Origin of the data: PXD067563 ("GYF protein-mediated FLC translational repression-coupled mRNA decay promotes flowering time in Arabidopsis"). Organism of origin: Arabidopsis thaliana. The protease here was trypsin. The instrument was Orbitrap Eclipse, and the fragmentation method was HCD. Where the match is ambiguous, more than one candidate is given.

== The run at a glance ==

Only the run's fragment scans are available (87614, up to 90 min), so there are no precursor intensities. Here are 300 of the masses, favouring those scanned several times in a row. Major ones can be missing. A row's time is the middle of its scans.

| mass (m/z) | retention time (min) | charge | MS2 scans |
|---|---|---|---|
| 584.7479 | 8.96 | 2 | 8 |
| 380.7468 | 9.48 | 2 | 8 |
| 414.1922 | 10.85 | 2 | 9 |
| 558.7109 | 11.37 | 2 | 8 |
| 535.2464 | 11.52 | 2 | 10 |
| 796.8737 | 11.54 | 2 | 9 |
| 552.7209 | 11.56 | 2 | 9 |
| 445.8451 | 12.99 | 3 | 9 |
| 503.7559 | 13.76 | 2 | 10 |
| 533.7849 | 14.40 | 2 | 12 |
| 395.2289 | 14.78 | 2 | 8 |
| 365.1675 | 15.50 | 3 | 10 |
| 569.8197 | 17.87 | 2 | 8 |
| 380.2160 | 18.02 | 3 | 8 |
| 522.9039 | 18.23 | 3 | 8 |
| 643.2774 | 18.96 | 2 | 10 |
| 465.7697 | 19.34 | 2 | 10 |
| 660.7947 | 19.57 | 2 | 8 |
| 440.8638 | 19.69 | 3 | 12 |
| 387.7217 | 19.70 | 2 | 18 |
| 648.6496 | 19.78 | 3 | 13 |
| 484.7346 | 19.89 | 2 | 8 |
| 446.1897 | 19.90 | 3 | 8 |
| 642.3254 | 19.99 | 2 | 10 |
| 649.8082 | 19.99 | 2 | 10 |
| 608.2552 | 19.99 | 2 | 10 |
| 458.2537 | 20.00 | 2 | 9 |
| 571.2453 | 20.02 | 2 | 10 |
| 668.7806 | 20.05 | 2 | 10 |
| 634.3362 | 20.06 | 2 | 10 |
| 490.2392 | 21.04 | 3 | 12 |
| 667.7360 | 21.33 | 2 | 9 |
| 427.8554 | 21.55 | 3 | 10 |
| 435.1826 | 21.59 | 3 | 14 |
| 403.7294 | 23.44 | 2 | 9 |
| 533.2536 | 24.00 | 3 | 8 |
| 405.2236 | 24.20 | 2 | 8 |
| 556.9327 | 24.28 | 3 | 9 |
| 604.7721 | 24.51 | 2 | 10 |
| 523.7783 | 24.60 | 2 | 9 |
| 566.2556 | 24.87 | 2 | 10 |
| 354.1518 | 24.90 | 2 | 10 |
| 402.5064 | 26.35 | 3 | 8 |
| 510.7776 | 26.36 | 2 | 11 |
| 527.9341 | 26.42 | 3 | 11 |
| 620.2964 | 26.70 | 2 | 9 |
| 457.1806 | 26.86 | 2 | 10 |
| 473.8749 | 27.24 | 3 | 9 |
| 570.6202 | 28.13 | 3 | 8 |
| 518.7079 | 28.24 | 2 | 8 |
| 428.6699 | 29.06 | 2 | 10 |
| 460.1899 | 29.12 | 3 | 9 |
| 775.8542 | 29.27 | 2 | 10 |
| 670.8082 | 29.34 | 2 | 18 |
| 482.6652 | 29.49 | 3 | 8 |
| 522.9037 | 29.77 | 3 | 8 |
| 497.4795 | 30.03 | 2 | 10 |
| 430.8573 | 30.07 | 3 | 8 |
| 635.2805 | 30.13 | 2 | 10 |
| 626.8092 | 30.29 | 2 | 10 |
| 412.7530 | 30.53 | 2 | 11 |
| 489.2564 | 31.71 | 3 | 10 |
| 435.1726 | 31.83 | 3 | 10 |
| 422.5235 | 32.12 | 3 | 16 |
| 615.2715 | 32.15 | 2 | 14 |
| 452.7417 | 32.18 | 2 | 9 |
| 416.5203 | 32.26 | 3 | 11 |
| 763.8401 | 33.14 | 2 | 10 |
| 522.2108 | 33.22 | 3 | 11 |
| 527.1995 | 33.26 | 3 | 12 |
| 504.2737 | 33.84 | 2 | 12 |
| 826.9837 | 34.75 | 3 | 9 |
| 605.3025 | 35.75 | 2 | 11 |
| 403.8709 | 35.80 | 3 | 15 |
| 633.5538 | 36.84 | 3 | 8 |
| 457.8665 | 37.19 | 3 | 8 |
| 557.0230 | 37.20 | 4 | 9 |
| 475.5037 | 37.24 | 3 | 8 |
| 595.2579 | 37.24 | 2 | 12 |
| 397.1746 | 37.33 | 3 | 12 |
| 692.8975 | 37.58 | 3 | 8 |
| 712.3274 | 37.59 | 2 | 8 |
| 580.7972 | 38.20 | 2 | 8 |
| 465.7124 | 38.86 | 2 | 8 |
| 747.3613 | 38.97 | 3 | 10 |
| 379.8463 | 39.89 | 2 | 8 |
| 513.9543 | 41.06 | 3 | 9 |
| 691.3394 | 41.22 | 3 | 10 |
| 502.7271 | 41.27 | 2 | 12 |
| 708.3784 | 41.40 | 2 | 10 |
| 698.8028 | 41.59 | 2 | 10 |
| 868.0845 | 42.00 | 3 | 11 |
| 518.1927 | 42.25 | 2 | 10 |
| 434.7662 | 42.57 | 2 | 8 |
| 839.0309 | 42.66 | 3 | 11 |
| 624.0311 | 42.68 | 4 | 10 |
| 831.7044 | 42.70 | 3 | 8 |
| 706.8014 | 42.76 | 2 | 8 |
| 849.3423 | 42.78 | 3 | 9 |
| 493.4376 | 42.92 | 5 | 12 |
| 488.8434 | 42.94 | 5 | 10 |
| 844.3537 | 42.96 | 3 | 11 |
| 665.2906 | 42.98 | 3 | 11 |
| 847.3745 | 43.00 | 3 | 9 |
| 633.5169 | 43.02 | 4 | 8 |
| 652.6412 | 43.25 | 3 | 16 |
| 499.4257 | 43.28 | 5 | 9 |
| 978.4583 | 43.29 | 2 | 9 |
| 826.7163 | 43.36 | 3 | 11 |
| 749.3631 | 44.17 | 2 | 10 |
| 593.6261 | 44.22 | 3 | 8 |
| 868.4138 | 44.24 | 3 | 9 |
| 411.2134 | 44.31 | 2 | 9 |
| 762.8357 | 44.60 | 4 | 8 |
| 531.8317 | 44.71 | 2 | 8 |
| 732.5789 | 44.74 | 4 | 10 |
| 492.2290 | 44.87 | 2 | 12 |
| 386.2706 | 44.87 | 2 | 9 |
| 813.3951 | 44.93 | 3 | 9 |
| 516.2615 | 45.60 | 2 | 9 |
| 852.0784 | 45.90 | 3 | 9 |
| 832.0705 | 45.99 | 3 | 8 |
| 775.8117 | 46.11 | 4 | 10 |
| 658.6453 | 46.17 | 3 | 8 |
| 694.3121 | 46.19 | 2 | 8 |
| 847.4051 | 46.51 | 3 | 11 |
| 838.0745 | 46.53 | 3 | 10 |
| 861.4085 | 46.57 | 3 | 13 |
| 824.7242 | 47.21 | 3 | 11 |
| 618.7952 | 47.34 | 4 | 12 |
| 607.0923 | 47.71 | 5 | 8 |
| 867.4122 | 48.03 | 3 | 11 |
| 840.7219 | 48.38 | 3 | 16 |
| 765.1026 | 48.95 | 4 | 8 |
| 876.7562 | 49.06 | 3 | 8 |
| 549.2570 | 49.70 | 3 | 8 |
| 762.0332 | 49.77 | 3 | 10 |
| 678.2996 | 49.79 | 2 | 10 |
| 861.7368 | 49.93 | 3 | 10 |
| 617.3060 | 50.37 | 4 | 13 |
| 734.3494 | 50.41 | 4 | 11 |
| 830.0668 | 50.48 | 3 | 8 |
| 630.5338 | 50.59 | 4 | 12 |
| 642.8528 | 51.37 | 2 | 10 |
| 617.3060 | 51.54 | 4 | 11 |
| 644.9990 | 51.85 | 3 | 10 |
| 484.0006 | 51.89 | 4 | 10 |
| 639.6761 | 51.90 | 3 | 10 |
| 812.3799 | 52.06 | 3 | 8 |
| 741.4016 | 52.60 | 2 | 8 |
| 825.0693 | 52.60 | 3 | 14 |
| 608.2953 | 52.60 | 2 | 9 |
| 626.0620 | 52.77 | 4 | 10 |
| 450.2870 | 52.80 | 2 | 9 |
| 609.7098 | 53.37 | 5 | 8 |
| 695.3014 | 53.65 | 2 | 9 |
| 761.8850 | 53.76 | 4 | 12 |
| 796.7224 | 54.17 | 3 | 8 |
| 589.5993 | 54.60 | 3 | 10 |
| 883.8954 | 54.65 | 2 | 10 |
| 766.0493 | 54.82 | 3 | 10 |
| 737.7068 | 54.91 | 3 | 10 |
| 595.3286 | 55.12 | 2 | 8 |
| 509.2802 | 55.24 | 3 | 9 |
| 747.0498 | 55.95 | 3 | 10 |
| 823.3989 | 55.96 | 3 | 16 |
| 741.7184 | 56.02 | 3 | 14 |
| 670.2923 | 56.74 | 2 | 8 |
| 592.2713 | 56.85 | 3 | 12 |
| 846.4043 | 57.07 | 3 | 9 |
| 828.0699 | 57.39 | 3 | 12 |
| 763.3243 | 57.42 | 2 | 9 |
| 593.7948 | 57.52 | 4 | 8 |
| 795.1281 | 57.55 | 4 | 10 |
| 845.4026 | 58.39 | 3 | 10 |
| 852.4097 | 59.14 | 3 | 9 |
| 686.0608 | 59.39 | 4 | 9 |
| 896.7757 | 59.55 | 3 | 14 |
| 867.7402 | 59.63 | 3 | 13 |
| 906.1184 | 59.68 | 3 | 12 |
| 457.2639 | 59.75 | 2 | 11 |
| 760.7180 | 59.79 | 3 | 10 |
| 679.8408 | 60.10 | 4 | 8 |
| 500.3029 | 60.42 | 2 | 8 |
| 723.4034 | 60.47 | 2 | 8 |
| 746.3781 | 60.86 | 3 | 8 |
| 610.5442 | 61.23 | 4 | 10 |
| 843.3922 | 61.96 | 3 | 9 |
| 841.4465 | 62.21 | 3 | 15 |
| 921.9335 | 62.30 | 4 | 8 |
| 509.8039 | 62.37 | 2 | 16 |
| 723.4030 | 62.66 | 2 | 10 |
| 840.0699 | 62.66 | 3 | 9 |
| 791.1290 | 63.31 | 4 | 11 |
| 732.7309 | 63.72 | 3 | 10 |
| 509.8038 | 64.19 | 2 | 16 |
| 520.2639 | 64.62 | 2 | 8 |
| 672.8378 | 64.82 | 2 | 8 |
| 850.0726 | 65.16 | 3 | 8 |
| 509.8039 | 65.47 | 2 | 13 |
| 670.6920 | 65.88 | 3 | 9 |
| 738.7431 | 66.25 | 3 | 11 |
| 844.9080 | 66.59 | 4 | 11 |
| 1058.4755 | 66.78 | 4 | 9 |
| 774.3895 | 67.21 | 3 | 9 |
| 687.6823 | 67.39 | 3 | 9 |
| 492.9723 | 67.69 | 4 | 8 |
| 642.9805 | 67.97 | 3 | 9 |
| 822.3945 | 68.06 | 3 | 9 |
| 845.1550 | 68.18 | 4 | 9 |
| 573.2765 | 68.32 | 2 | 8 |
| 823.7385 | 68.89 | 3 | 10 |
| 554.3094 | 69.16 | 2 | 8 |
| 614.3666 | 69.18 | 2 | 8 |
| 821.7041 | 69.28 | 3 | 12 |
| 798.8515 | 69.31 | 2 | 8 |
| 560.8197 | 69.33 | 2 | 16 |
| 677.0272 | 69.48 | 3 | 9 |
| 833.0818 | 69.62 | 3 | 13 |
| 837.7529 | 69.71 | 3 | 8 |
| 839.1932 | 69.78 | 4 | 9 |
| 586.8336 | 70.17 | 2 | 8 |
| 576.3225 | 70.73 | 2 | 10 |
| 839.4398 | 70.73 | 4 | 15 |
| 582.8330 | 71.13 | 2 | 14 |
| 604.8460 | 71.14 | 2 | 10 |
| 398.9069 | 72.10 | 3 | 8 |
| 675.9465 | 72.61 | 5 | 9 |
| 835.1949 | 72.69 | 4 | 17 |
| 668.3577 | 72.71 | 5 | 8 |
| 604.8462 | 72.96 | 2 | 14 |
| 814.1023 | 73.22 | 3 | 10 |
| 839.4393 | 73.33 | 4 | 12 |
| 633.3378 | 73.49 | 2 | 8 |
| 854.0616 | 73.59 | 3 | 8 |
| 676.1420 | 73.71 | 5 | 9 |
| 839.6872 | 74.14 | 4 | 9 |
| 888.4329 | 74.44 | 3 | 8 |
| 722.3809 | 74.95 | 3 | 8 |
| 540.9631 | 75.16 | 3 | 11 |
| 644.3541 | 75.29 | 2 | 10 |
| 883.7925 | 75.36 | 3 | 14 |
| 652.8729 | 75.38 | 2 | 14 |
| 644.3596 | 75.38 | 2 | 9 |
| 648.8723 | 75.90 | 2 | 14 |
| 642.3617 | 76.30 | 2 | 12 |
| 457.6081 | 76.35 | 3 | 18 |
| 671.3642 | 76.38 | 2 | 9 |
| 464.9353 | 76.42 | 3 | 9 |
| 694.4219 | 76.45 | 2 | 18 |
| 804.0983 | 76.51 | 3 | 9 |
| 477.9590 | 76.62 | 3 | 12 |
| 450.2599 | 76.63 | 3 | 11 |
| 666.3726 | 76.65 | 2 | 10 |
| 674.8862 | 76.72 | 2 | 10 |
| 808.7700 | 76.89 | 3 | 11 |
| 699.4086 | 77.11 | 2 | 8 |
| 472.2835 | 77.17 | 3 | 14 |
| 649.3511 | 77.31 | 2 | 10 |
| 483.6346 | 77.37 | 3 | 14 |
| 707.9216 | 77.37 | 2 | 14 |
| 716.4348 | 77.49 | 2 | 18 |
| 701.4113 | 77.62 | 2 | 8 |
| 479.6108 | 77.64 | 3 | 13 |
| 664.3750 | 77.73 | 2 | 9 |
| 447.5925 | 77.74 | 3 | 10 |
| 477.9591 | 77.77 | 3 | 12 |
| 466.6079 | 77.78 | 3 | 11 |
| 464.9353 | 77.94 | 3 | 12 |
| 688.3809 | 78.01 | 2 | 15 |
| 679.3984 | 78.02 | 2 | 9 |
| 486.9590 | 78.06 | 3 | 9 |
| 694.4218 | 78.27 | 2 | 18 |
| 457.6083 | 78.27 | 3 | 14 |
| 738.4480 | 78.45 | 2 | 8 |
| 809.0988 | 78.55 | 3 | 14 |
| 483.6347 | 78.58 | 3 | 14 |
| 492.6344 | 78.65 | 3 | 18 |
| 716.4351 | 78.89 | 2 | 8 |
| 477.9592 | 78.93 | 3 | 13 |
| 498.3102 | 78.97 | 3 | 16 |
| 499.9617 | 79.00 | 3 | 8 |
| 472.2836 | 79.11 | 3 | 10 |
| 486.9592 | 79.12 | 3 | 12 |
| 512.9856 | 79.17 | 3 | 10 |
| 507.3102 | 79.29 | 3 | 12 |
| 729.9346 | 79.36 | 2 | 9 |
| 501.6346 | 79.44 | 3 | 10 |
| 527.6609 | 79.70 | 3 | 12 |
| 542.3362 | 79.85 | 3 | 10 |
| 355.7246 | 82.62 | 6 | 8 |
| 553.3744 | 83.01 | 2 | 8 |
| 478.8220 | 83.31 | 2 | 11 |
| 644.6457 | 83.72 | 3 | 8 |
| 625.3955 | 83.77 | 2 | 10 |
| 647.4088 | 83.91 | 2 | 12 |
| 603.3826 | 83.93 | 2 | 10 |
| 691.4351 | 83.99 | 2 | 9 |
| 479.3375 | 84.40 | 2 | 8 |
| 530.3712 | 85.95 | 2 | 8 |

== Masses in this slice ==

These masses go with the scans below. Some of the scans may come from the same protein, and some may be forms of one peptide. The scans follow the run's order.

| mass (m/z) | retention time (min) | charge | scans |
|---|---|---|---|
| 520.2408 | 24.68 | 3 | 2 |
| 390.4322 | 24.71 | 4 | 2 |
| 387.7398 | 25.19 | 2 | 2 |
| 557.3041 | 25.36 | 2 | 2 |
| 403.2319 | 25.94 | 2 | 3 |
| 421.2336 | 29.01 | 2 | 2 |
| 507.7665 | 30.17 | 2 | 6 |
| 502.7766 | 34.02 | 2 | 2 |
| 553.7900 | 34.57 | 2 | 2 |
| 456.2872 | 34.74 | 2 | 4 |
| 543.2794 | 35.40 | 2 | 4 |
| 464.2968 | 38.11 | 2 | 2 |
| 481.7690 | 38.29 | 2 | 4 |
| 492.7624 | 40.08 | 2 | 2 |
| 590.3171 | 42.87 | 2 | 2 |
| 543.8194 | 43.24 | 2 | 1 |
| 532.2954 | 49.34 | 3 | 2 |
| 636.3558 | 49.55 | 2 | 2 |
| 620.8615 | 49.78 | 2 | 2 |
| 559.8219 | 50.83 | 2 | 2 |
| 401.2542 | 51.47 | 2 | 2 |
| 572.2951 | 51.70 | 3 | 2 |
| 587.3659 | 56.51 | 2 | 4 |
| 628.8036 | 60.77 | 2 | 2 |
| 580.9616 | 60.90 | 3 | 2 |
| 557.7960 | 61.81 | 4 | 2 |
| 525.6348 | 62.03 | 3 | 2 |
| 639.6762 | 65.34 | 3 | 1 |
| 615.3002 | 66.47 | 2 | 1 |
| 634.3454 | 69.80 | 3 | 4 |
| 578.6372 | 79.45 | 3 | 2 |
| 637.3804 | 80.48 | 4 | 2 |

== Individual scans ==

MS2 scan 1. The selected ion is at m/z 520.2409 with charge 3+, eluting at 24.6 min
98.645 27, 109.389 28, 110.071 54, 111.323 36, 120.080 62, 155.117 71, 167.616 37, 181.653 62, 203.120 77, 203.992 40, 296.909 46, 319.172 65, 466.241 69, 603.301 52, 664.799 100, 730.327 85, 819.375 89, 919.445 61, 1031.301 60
Top candidate: VMDSHAVSEHFSGR (confidence 0.90)
Ions assigned: 319.172 y3, 466.241 y4, 603.301 y5, 819.375 y7, 664.799 y12^2, 730.327 y13^2, 203.120 a2, 110.071 imm(H), 120.080 imm(F)

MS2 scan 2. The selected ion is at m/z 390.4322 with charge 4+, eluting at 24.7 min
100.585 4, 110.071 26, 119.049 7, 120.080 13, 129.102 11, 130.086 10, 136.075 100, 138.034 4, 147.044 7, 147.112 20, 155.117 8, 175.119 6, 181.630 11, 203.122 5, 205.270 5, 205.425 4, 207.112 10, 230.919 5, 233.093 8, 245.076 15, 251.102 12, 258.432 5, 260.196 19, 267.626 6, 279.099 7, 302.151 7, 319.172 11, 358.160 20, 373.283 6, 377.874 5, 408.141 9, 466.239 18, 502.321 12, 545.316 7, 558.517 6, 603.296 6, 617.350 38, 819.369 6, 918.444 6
The same neutral mass as scan 1, at another charge and at about the same time. The peaks in common include that scan's y3, y4, y5 and y7.
Top candidate: VMDSHAVSEHFSGR (confidence 0.90)
Ions assigned: 175.119 y1, 319.172 y3, 466.239 y4, 603.296 y5, 302.151 y5^2, 819.369 y7, 918.444 y8, 358.160 y6-NH3^2, 203.122 a2, 110.071 imm(H), 120.080 imm(F)

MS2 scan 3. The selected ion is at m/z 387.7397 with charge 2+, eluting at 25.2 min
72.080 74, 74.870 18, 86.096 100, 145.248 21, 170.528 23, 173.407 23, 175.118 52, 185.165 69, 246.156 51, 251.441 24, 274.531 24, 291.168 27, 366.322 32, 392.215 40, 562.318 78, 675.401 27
Top candidate: VLGITGSK (confidence 0.98)
Ions assigned: 291.168 y3, 392.215 y4, 562.318 y6, 675.401 y7, 185.165 a2, 72.080 imm(V), 86.096 imm(L/I)

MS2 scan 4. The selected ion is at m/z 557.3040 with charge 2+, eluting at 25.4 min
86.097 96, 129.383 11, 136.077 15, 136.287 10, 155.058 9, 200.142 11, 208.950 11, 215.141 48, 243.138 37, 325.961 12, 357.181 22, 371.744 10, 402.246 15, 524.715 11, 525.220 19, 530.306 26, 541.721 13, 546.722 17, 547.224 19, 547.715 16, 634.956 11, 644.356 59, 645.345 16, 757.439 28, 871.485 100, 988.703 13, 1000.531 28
Top candidate: IENLNQNIR (confidence 0.99)
Ions assigned: 402.246 y3, 530.306 y4, 644.356 y5, 757.439 y6, 871.485 y7, 1000.531 y8, 243.138 b2, 357.181 b3, 215.141 a2, 86.097 imm(L/I)

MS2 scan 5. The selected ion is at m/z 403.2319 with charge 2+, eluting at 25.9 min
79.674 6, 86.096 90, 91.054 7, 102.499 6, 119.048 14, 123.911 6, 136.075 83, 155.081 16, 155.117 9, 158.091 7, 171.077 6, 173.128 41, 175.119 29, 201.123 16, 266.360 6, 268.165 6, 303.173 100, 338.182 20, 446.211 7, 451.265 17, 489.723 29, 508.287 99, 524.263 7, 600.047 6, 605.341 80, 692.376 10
Top candidate: LSPGIYR (confidence 0.98)
Ions assigned: 175.119 y1, 338.182 y2, 451.265 y3, 508.287 y4, 605.341 y5, 303.173 y5^2, 692.376 y6, 201.123 b2, 158.091 y1-NH3, 173.128 a2, 155.081 PG internal, 268.165 PGI internal, 86.096 imm(L/I), 136.075 imm(Y)

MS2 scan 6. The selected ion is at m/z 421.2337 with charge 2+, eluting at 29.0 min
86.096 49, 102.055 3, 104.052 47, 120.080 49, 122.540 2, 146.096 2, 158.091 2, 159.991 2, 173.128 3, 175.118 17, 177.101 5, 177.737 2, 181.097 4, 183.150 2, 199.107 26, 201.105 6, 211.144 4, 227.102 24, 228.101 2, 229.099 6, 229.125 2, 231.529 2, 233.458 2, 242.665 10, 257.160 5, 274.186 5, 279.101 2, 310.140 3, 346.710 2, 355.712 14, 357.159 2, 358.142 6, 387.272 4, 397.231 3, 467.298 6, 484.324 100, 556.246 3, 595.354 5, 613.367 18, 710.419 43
Top candidate: MPEPIVR (confidence 0.99)
Ions assigned: 175.118 y1, 274.186 y2, 387.272 y3, 484.324 y4, 242.665 y4^2, 613.367 y5, 710.419 y6, 355.712 y6^2, 229.099 b2, 358.142 b3, 158.091 y1-NH3, 257.160 y2-NH3, 467.298 y4-NH3, 595.354 y5-H2O, 346.710 y6-H2O^2, 201.105 a2, 183.150 PI-CO internal, 199.107 PE-CO internal, 211.144 PI internal, 227.102 PE internal, 86.096 imm(L/I), 102.055 imm(E), 104.052 imm(M)

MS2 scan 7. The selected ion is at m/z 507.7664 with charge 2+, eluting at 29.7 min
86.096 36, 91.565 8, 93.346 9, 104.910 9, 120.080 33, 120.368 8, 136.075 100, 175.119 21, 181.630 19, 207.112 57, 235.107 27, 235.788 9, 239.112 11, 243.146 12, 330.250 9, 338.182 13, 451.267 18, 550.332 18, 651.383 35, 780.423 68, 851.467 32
Top candidate: YAETVIYR (confidence 0.99)
Ions assigned: 175.119 y1, 338.182 y2, 451.267 y3, 550.332 y4, 651.383 y5, 780.423 y6, 851.467 y7, 235.107 b2, 207.112 a2, 86.096 imm(L/I), 136.075 imm(Y)

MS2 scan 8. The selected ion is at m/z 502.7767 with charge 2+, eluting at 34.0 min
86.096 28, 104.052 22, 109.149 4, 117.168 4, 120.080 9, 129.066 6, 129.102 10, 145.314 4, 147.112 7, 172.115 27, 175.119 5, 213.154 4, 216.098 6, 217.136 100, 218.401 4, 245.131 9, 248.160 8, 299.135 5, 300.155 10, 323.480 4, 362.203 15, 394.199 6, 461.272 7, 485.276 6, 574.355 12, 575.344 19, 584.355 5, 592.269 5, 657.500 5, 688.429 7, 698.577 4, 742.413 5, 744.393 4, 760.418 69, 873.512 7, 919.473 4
Top candidate: MIGELVNTK (confidence 0.99)
Ions assigned: 147.112 y1, 248.160 y2, 362.203 y3, 461.272 y4, 574.355 y5, 760.418 y7, 873.512 y8, 245.131 b2, 129.102 y1-H2O, 742.413 y7-H2O, 217.136 a2, 216.098 NT internal, 300.155 IGE internal, 86.096 imm(L/I), 104.052 imm(M)

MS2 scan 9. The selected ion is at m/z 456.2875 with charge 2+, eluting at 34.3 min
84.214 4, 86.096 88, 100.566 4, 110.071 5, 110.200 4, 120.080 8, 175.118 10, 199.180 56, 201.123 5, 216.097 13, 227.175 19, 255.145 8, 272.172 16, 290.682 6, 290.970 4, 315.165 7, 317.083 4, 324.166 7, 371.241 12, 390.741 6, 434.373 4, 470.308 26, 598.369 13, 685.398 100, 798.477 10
Top candidate: LLSQVVPR (confidence 0.99)
Ions assigned: 175.118 y1, 272.172 y2, 371.241 y3, 470.308 y4, 598.369 y5, 685.398 y6, 798.477 y7, 227.175 b2, 255.145 y2-NH3, 390.741 y7-H2O^2, 199.180 a2, 201.123 LS internal, 216.097 SQ internal, 315.165 SQV internal, 86.096 imm(L/I)

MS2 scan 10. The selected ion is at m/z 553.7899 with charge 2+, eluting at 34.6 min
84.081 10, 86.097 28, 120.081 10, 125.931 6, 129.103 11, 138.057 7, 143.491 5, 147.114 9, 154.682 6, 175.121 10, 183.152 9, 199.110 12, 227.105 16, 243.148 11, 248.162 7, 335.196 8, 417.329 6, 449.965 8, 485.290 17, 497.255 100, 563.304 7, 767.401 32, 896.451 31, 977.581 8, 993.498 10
Top candidate: LPEGFVESTK (confidence 0.99)
Ions assigned: 147.114 y1, 248.162 y2, 335.196 y3, 563.304 y5, 767.401 y7, 896.451 y8, 993.498 y9, 497.255 y9^2, 129.103 y1-H2O, 183.152 a2, 199.110 PE-CO internal, 227.105 PE internal, 84.081 imm(K-NH3), 86.097 imm(L/I), 120.081 imm(F)

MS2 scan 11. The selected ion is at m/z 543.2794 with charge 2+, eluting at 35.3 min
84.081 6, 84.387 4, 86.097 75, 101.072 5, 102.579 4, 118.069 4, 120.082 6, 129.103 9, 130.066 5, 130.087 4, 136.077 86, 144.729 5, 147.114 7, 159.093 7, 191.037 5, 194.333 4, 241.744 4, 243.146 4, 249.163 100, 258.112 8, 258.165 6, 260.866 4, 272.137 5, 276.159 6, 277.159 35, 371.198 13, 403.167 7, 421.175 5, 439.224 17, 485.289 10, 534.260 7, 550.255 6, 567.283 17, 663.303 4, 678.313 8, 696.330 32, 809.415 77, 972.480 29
Top candidate: LYIEQYEK (confidence 0.99)
Ions assigned: 147.114 y1, 276.159 y2, 439.224 y3, 567.283 y4, 696.330 y5, 809.415 y6, 972.480 y7, 277.159 b2, 129.103 y1-H2O, 130.087 y1-NH3, 550.255 y4-NH3, 678.313 y5-H2O, 249.163 a2, 258.112 EQ internal, 371.198 IEQ internal, 403.167 EQY-H2O internal, 421.175 EQY internal, 534.260 YIEQ internal, 84.081 imm(K-NH3), 86.097 imm(L/I), 101.072 imm(Q), 136.077 imm(Y)

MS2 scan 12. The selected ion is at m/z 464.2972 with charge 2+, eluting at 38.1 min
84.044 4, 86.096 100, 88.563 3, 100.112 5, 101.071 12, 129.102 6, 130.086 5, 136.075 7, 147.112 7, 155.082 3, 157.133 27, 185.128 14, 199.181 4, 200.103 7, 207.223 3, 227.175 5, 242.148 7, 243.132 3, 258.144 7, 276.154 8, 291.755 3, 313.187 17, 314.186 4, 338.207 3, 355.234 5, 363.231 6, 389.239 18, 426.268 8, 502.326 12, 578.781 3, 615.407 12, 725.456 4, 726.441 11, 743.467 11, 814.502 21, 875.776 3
Top candidate: IAQLIIEK (confidence 0.50); LAQLLIEK (confidence 0.50)
Mass alone cannot separate the I and L versions.
Ions assigned for the leading candidate: 147.112 y1, 276.154 y2, 389.239 y3, 502.326 y4, 615.407 y5, 743.467 y6, 814.502 y7, 185.128 b2, 313.187 b3, 426.268 b4, 129.102 y1-H2O, 130.086 y1-NH3, 258.144 y2-H2O, 725.456 y6-H2O, 726.441 y6-NH3, 363.231 y6-H2O^2, 157.133 a2, 199.181 LI-CO internal, 200.103 AQ internal, 227.175 LI internal, 242.148 QL internal, 243.132 IE internal, 355.234 QLI internal, 84.044 imm(E-H2O), 86.096 imm(L/I), 101.071 imm(Q)

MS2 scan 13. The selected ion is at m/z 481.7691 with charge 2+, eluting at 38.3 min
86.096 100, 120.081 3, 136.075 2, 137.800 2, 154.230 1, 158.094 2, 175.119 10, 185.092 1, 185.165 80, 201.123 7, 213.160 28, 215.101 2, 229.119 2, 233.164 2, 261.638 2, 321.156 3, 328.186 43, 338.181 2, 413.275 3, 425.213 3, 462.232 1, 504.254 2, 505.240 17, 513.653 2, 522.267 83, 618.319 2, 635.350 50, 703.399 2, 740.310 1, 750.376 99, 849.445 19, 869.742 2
Top candidate: IVDIPSYR (confidence 0.99)
Ions assigned: 175.119 y1, 338.181 y2, 425.213 y3, 522.267 y4, 261.638 y4^2, 635.350 y5, 750.376 y6, 849.445 y7, 213.160 b2, 328.186 b3, 158.094 y1-NH3, 321.156 y2-NH3, 504.254 y4-H2O, 505.240 y4-NH3, 618.319 y5-NH3, 185.165 a2, 185.092 PS internal, 201.123 DI-CO internal, 215.101 VD internal, 229.119 DI internal, 86.096 imm(L/I), 136.075 imm(Y)

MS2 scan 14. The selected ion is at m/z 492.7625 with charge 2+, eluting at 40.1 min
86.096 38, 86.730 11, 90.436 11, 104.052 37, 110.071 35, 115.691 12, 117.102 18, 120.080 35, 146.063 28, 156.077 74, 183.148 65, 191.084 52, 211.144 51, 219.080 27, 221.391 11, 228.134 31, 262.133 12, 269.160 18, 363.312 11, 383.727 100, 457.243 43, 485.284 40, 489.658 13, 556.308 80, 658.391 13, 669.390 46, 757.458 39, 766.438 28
Top candidate: MSPLVSTLH (confidence 0.99)
Ions assigned: 156.077 y1, 269.160 y2, 457.243 y4, 556.308 y5, 669.390 y6, 766.438 y7, 383.727 y7^2, 219.080 b2, 191.084 a2, 183.148 PL-CO internal, 211.144 PL internal, 86.096 imm(L/I), 104.052 imm(M), 110.071 imm(H)

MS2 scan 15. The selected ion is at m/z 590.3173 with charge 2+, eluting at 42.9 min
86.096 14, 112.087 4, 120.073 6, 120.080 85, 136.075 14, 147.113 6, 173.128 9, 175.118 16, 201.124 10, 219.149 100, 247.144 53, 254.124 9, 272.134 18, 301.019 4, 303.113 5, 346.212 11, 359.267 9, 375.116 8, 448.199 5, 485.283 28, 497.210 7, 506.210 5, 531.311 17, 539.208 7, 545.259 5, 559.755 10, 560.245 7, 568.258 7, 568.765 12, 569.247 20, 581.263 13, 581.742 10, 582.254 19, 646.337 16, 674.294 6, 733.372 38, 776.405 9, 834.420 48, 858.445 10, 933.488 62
Top candidate: FVVTSN[Deamidated]GDVLK (confidence 0.99)
Ions assigned: 147.113 y1, 359.267 y3, 531.311 y5, 646.337 y6, 733.372 y7, 834.420 y8, 933.488 y9, 247.144 b2, 346.212 b3, 219.149 a2, 173.128 VT-CO internal, 201.124 VT internal, 375.116 SN[Deamidated]GD internal, 86.096 imm(L/I), 120.080 imm(F)

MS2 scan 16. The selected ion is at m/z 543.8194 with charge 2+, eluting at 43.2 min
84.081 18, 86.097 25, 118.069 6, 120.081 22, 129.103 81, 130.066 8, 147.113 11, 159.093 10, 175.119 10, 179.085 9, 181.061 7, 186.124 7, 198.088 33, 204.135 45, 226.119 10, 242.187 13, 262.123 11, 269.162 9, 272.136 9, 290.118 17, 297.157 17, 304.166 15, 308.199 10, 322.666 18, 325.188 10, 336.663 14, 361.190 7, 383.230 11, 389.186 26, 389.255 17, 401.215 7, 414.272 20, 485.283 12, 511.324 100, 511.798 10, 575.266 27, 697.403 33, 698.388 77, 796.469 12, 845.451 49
Top candidate: IKFPSLPER (confidence 0.99)
Ions assigned: 175.119 y1, 304.166 y2, 401.215 y3, 698.388 y6, 845.451 y7, 242.187 b2, 389.255 b3, 84.081 imm(K-NH3), 86.097 imm(L/I), 120.081 imm(F)

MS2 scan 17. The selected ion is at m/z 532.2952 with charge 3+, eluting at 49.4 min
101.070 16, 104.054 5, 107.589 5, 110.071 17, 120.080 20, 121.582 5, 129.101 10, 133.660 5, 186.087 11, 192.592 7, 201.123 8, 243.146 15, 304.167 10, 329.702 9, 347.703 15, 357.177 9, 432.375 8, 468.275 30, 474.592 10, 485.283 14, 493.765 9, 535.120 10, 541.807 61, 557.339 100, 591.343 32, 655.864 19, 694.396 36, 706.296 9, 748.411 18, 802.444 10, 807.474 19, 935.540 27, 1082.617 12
Top candidate: VGQEVFGALHPTALR (confidence 0.99)
Ions assigned: 557.339 y5, 694.396 y6, 347.703 y6^2, 807.474 y7, 935.540 y9, 468.275 y9^2, 1082.617 y10, 541.807 y10^2, 591.343 y11^2, 655.864 y12^2, 748.411 y14^2, 129.101 a2, 186.087 GQ internal, 304.167 VFG internal, 357.177 QEV internal, 101.070 imm(Q), 110.071 imm(H), 120.080 imm(F)

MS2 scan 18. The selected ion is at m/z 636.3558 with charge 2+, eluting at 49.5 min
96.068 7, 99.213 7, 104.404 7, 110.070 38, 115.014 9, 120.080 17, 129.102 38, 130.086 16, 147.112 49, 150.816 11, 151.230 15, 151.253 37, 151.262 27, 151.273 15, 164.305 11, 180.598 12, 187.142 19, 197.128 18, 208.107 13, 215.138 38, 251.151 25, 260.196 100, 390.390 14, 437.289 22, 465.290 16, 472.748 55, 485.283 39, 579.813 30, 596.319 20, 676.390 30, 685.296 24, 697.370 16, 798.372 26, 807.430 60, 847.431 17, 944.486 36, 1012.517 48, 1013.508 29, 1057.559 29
Top candidate: ITLHMTSLDLK (confidence 0.99)
Ions assigned: 147.112 y1, 260.196 y2, 676.390 y6, 807.430 y7, 944.486 y8, 472.748 y8^2, 1057.559 y9, 579.813 y10^2, 215.138 b2, 465.290 b4, 596.319 b5, 697.370 b6, 1012.517 b9, 129.102 y1-H2O, 130.086 y1-NH3, 197.128 b2-H2O, 187.142 a2, 437.289 a4, 251.151 LH internal, 110.070 imm(H)

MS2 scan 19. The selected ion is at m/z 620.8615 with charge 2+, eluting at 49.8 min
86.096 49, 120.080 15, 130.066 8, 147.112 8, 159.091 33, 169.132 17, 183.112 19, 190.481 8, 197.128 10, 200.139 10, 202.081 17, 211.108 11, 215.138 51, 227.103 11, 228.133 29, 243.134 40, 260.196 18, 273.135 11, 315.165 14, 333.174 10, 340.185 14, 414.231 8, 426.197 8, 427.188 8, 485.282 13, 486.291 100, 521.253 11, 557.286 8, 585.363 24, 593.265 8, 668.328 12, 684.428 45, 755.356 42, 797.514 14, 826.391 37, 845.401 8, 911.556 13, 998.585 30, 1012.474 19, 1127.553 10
Top candidate: LESNIVVPEIK (confidence 0.99)
Ions assigned: 147.112 y1, 260.196 y2, 486.291 y4, 585.363 y5, 684.428 y6, 797.514 y7, 911.556 y8, 998.585 y9, 243.134 b2, 557.286 b5, 426.197 b4-H2O, 215.138 a2, 169.132 VP-CO internal, 197.128 VP internal, 202.081 SN internal, 227.103 PE internal, 315.165 SNI internal, 340.185 PEI internal, 414.231 SNIV internal, 86.096 imm(L/I)
Looks chimeric with: LNWASFSTGEK/2 at m/z 620.30, with 228.133 b2, 333.174 y3, 521.253 y5, 668.328 y6, 755.356 y7, 826.391 y8, 1012.474 y9

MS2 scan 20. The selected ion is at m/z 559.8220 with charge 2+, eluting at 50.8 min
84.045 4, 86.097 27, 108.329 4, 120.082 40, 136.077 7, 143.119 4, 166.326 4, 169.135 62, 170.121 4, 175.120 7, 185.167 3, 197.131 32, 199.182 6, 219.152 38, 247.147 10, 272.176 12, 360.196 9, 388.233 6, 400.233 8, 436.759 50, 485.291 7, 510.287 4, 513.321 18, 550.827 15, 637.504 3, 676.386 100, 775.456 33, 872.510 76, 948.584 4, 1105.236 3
Top candidate: VFPVYLQPR (confidence 0.99)
Ions assigned: 175.120 y1, 272.176 y2, 400.233 y3, 513.321 y4, 676.386 y5, 775.456 y6, 388.233 y6^2, 872.510 y7, 436.759 y7^2, 247.147 b2, 219.152 a2, 550.827 precursor-H2O^2, 169.135 PV-CO internal, 197.131 PV internal, 360.196 PVY internal, 84.045 imm(Q-NH3), 86.097 imm(L/I), 120.082 imm(F), 136.077 imm(Y)

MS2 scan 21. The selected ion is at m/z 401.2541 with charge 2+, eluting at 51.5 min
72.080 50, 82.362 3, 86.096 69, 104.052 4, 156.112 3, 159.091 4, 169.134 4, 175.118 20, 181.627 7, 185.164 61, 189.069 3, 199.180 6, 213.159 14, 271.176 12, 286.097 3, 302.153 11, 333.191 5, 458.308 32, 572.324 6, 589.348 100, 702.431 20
Top candidate: VLMGLLR (confidence 0.95)
Ions assigned: 175.118 y1, 458.308 y4, 589.348 y5, 702.431 y6, 213.159 b2, 271.176 y2-NH3, 572.324 y5-NH3, 185.164 a2, 189.069 MG internal, 302.153 LMG internal, 72.080 imm(V), 86.096 imm(L/I), 104.052 imm(M)

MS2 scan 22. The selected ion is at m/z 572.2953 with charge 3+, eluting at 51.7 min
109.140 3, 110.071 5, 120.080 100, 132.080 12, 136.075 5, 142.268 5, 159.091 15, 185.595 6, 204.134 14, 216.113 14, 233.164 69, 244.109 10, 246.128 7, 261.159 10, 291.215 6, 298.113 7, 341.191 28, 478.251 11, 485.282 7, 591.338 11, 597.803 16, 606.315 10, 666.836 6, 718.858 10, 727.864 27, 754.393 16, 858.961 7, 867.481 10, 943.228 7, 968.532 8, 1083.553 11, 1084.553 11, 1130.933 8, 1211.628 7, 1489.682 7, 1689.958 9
Top candidate: FLGWQDTLYLHHGK (confidence 0.99)
Ions assigned: 204.134 y2, 341.191 y3, 478.251 y4, 591.338 y5, 754.393 y6, 867.481 y7, 968.532 y8, 1083.553 y9, 1211.628 y10, 606.315 y10^2, 727.864 y12^2, 261.159 b2, 597.803 y10-NH3^2, 718.858 y12-H2O^2, 233.164 a2, 216.113 GW-CO internal, 244.109 GW internal, 110.071 imm(H), 120.080 imm(F), 136.075 imm(Y), 159.091 imm(W), 1084.553 y9 M+1

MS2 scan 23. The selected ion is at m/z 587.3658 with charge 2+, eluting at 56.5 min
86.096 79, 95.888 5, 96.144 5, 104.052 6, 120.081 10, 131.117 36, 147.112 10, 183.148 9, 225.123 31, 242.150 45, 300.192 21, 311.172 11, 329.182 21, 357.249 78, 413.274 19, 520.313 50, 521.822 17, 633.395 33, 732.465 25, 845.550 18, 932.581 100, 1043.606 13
Top candidate: IQSLVIYPIK (confidence 0.99)
Ions assigned: 147.112 y1, 357.249 y3, 520.313 y4, 633.395 y5, 732.465 y6, 845.550 y7, 932.581 y8, 242.150 b2, 329.182 b3, 1043.606 y9-NH3, 521.822 y9-H2O^2, 225.123 b2-NH3, 311.172 b3-H2O, 300.192 SLV internal, 413.274 SLVI internal, 86.096 imm(L/I)

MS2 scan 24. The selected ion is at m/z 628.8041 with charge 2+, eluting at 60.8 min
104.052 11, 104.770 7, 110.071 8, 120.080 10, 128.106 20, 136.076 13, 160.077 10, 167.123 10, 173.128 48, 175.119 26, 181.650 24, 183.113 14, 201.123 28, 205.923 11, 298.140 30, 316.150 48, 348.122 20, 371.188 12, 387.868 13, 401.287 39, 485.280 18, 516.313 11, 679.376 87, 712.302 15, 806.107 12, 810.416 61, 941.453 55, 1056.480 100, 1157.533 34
Top candidate: VTDMMYDLIR (confidence 0.99)
Ions assigned: 175.119 y1, 401.287 y3, 516.313 y4, 679.376 y5, 810.416 y6, 941.453 y7, 1056.480 y8, 1157.533 y9, 201.123 b2, 316.150 b3, 183.113 b2-H2O, 298.140 b3-H2O, 173.128 a2, 348.122 TDM internal, 104.052 imm(M), 136.076 imm(Y)

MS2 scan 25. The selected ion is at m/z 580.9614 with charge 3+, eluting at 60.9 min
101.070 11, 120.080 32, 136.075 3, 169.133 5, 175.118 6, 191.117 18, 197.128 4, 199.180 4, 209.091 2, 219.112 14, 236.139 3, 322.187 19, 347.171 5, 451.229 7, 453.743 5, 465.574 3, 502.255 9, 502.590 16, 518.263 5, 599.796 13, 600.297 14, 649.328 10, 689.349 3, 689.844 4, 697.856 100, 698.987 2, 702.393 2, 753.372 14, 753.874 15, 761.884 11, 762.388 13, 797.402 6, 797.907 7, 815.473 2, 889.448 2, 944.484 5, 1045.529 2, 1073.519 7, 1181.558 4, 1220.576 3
Top candidate: FAQPVYEAIRDEFR (confidence 0.99)
Ions assigned: 175.118 y1, 322.187 y2, 451.229 y3, 453.743 y7^2, 518.263 y8^2, 599.796 y9^2, 649.328 y10^2, 697.856 y11^2, 465.574 y11^3, 761.884 y12^2, 797.402 y13^2, 219.112 b2, 347.171 b3, 889.448 y7-NH3, 1181.558 y9-NH3, 753.372 y12-NH3^2, 191.117 a2, 169.133 PV-CO internal, 197.128 PV internal, 101.070 imm(Q), 120.080 imm(F), 136.075 imm(Y), 600.297 y9^2 M+1, 753.874 y12-NH3^2 M+1, 762.388 y12^2 M+1, 797.907 y13^2 M+1

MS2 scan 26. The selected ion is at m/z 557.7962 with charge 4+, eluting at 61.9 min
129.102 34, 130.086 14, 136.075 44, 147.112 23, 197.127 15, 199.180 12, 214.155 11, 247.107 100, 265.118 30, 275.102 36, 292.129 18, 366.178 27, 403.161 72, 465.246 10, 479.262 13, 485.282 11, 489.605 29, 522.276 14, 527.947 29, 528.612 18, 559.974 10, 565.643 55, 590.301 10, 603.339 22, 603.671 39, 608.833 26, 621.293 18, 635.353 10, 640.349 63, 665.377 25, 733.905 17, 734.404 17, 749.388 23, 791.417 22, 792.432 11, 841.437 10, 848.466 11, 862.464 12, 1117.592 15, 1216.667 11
Top candidate: EYQIIDHLVGPTLKDEVMK (confidence 0.99)
Ions assigned: 147.112 y1, 621.293 y5, 749.388 y6, 862.464 y7, 1117.592 y10, 1216.667 y11, 608.833 y11^2, 665.377 y12^2, 733.905 y13^2, 489.605 y13^3, 791.417 y14^2, 527.947 y14^3, 565.643 y15^3, 603.339 y16^3, 129.102 y1-H2O, 130.086 y1-NH3, 522.276 y9-NH3^2, 275.102 b2-H2O, 403.161 b3-H2O, 265.118 a2, 292.129 YQ internal, 366.178 IDH internal, 465.246 DHLV internal, 479.262 IIDH internal, 136.075 imm(Y), 603.671 y16^3 M+1, 734.404 y13^2 M+1

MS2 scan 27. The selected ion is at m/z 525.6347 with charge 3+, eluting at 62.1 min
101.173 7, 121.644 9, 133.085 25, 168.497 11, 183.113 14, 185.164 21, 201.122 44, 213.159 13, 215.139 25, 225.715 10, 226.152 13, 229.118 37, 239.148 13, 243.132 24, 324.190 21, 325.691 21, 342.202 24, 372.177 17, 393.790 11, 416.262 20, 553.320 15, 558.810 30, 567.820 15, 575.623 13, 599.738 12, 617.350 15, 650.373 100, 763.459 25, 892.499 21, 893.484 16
Top candidate: EVLVELELPHIQR (confidence 0.99)
Ions assigned: 416.262 y3, 553.320 y4, 650.373 y5, 325.691 y5^2, 763.459 y6, 892.499 y7, 567.820 y9^2, 617.350 y10^2, 229.118 b2, 342.202 b3, 558.810 y9-H2O^2, 324.190 b3-H2O, 201.122 a2, 185.164 VL-CO internal, 213.159 VL internal, 215.139 EL-CO internal, 243.132 EL internal, 372.177 ELE internal

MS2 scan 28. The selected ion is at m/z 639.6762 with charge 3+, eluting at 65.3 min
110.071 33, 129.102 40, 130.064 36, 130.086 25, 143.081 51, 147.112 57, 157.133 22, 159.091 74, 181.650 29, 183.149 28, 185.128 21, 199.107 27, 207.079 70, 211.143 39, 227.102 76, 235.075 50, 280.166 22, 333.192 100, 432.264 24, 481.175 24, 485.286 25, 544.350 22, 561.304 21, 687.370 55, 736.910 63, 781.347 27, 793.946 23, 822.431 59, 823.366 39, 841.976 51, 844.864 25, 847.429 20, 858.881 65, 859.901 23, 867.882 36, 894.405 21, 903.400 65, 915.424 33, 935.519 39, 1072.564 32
Top candidate: M[Oxidation]SPLVSTLHLYDIANVK (confidence 0.99)
Ions assigned: 147.112 y1, 544.350 y5, 822.431 y7, 935.519 y8, 1072.564 y9, 687.370 y12^2, 736.910 y13^2, 841.976 y15^2, 235.075 b2, 129.102 y1-H2O, 130.086 y1-NH3, 207.079 a2, 110.071 imm(H)

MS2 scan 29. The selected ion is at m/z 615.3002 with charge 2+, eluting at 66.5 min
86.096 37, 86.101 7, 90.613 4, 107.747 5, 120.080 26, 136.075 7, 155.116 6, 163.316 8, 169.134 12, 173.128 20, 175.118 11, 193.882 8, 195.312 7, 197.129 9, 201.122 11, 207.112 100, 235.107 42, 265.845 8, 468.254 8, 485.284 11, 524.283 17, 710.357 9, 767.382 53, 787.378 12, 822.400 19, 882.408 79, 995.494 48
Top candidate: SFIDGWTTFR (confidence 0.99)
Ions assigned: 175.118 y1, 524.283 y4, 710.357 y5, 767.382 y6, 882.408 y7, 995.494 y8, 235.107 b2, 207.112 a2, 86.096 imm(L/I), 120.080 imm(F)

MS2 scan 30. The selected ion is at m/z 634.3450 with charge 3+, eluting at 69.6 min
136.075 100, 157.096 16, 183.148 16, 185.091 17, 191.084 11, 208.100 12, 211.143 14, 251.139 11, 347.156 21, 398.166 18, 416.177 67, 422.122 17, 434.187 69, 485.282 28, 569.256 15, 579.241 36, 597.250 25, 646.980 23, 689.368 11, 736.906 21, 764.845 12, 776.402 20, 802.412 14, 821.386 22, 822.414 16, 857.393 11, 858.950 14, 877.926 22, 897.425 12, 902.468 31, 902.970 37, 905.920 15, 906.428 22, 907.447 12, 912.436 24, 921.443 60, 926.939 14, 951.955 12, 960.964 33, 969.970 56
Top candidate: MSPLVSTLHLYDIANVK (confidence 0.60)
Ions assigned: 736.906 y13^2, 191.084 a2, 136.075 imm(Y)

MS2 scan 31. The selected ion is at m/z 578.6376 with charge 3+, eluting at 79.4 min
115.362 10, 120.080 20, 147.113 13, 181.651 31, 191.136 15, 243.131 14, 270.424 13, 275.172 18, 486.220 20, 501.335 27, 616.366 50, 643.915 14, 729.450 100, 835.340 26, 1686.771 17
Top candidate: IEGADFSDAVIDLLQK (confidence 0.99)
Ions assigned: 147.113 y1, 275.172 y2, 501.335 y4, 616.366 y5, 729.450 y6, 243.131 b2, 486.220 b5, 835.340 b8, 120.080 imm(F)

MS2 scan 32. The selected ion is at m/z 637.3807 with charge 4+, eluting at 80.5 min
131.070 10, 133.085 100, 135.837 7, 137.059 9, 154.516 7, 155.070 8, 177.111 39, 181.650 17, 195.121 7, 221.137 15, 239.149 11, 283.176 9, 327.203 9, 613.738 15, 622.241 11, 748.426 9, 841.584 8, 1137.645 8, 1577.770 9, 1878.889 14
Top candidate: no reliable match

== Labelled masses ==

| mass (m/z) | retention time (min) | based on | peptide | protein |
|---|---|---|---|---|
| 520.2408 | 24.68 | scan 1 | VMDSHAVSEHFSGR | At2g24580 |
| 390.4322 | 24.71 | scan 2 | VMDSHAVSEHFSGR | At2g24580 |
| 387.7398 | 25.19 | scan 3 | VLGITGSK | AKHSDH2 |
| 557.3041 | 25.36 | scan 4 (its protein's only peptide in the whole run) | IENLNQNIR | At1g60690 (or a close relative) (rests on one peptide) |
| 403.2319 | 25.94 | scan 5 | LSPGIYR | PME31 |
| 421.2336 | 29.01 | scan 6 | MPEPIVR | FUM1 (or a close relative) |
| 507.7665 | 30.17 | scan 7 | YAETVIYR | B''ALPHA (or a close relative) |
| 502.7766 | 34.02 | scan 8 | MIGELVNTK | CobW C-terminal domain-containing protein (A0A654ESB2) |
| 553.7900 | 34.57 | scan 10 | LPEGFVESTK | UGT74B1 |
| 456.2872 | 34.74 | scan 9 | LLSQVVPR | Cystathionine beta-lyase, chloroplastic (A0A7G2ETG4) |
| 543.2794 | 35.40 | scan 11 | LYIEQYEK | At1g23190 (or a close relative) |
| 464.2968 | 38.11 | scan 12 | IAQLIIEK (I or L uncertain) | FTSH5 (or a close relative) |
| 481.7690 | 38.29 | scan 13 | IVDIPSYR | rps4 |
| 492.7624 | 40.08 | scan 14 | MSPLVSTLH | At3g47520 |
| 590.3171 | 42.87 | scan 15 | FVVTSN[Deamidated]GDVLK | AOR |
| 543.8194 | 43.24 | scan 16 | IKFPSLPER | F7A19.31 |
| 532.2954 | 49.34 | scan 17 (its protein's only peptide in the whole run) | VGQEVFGALHPTALR | Zinc-binding dehydrogenase, putative (Q8LBA4) (rests on one peptide) |
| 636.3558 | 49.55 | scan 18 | ITLHMTSLDLK | AED3 |
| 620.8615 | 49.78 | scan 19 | LESNIVVPEIK | AOR |
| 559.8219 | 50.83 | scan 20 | VFPVYLQPR | TRN1 |
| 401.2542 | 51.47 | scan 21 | VLMGLLR | TRN1 |
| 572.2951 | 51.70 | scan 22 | FLGWQDTLYLHHGK | PME31 |
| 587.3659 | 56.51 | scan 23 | IQSLVIYPIK | T19K24.17 |
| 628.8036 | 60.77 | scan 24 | VTDMMYDLIR | AKHSDH2 |
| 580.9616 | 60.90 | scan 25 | FAQPVYEAIRDEFR | AED3 |
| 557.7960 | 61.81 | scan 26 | EYQIIDHLVGPTLKDEVMK | RPS2B (or a close relative) |
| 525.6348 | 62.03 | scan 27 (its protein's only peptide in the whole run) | EVLVELELPHIQR | GST N-terminal domain-containing protein (Q8LAP7) (rests on one peptide) |
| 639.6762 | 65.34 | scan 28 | M[Oxidation]SPLVSTLHLYDIANVK | At3g47520 |
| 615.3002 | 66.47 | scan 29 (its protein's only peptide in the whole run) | SFIDGWTTFR | PME44 (or a close relative) (rests on one peptide) |
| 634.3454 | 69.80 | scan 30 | MSPLVSTLHLYDIANVK (uncertain) | At3g47520, if the peptide is right |
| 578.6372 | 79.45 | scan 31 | IEGADFSDAVIDLLQK | TL20.3 |
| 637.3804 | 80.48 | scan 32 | not assigned | - |

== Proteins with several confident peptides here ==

- Scans 3 and 24: 2 peptides of Bifunctional aspartokinase/homoserine dehydrogenase 2, chloroplastic (AKHSDH2, O81852). These scans cover residues 130-139 and 593-600 of its 916 residues.
- Scans 5 and 22: 2 peptides of Pectinesterase 31 (PME31, Q9LVQ0). These scans cover residues 39-45 and 139-152 of its 317 residues.
- Scans 14 and 28: 2 peptides of Malate dehydrogenase, chloroplastic (At3g47520, Q9SN86). These scans cover residues 104-120 of its 403 residues. Scan 30 may belong here too.
- Scans 15 and 19: 2 peptides of NADPH-dependent alkenal/one oxidoreductase, chloroplastic (AOR, Q9ZUC1). These scans cover residues 94-104 and 328-338 of its 386 residues.
- Scans 18 and 25: 2 peptides of Aspartyl protease AED3 (AED3, O04496). These scans cover residues 336-349 and 378-388 of its 449 residues.
- Scans 20 and 21: 2 peptides of Transportin-1 (TRN1, Q8H0U4). These scans cover residues 481-487 and 694-702 of its 891 residues.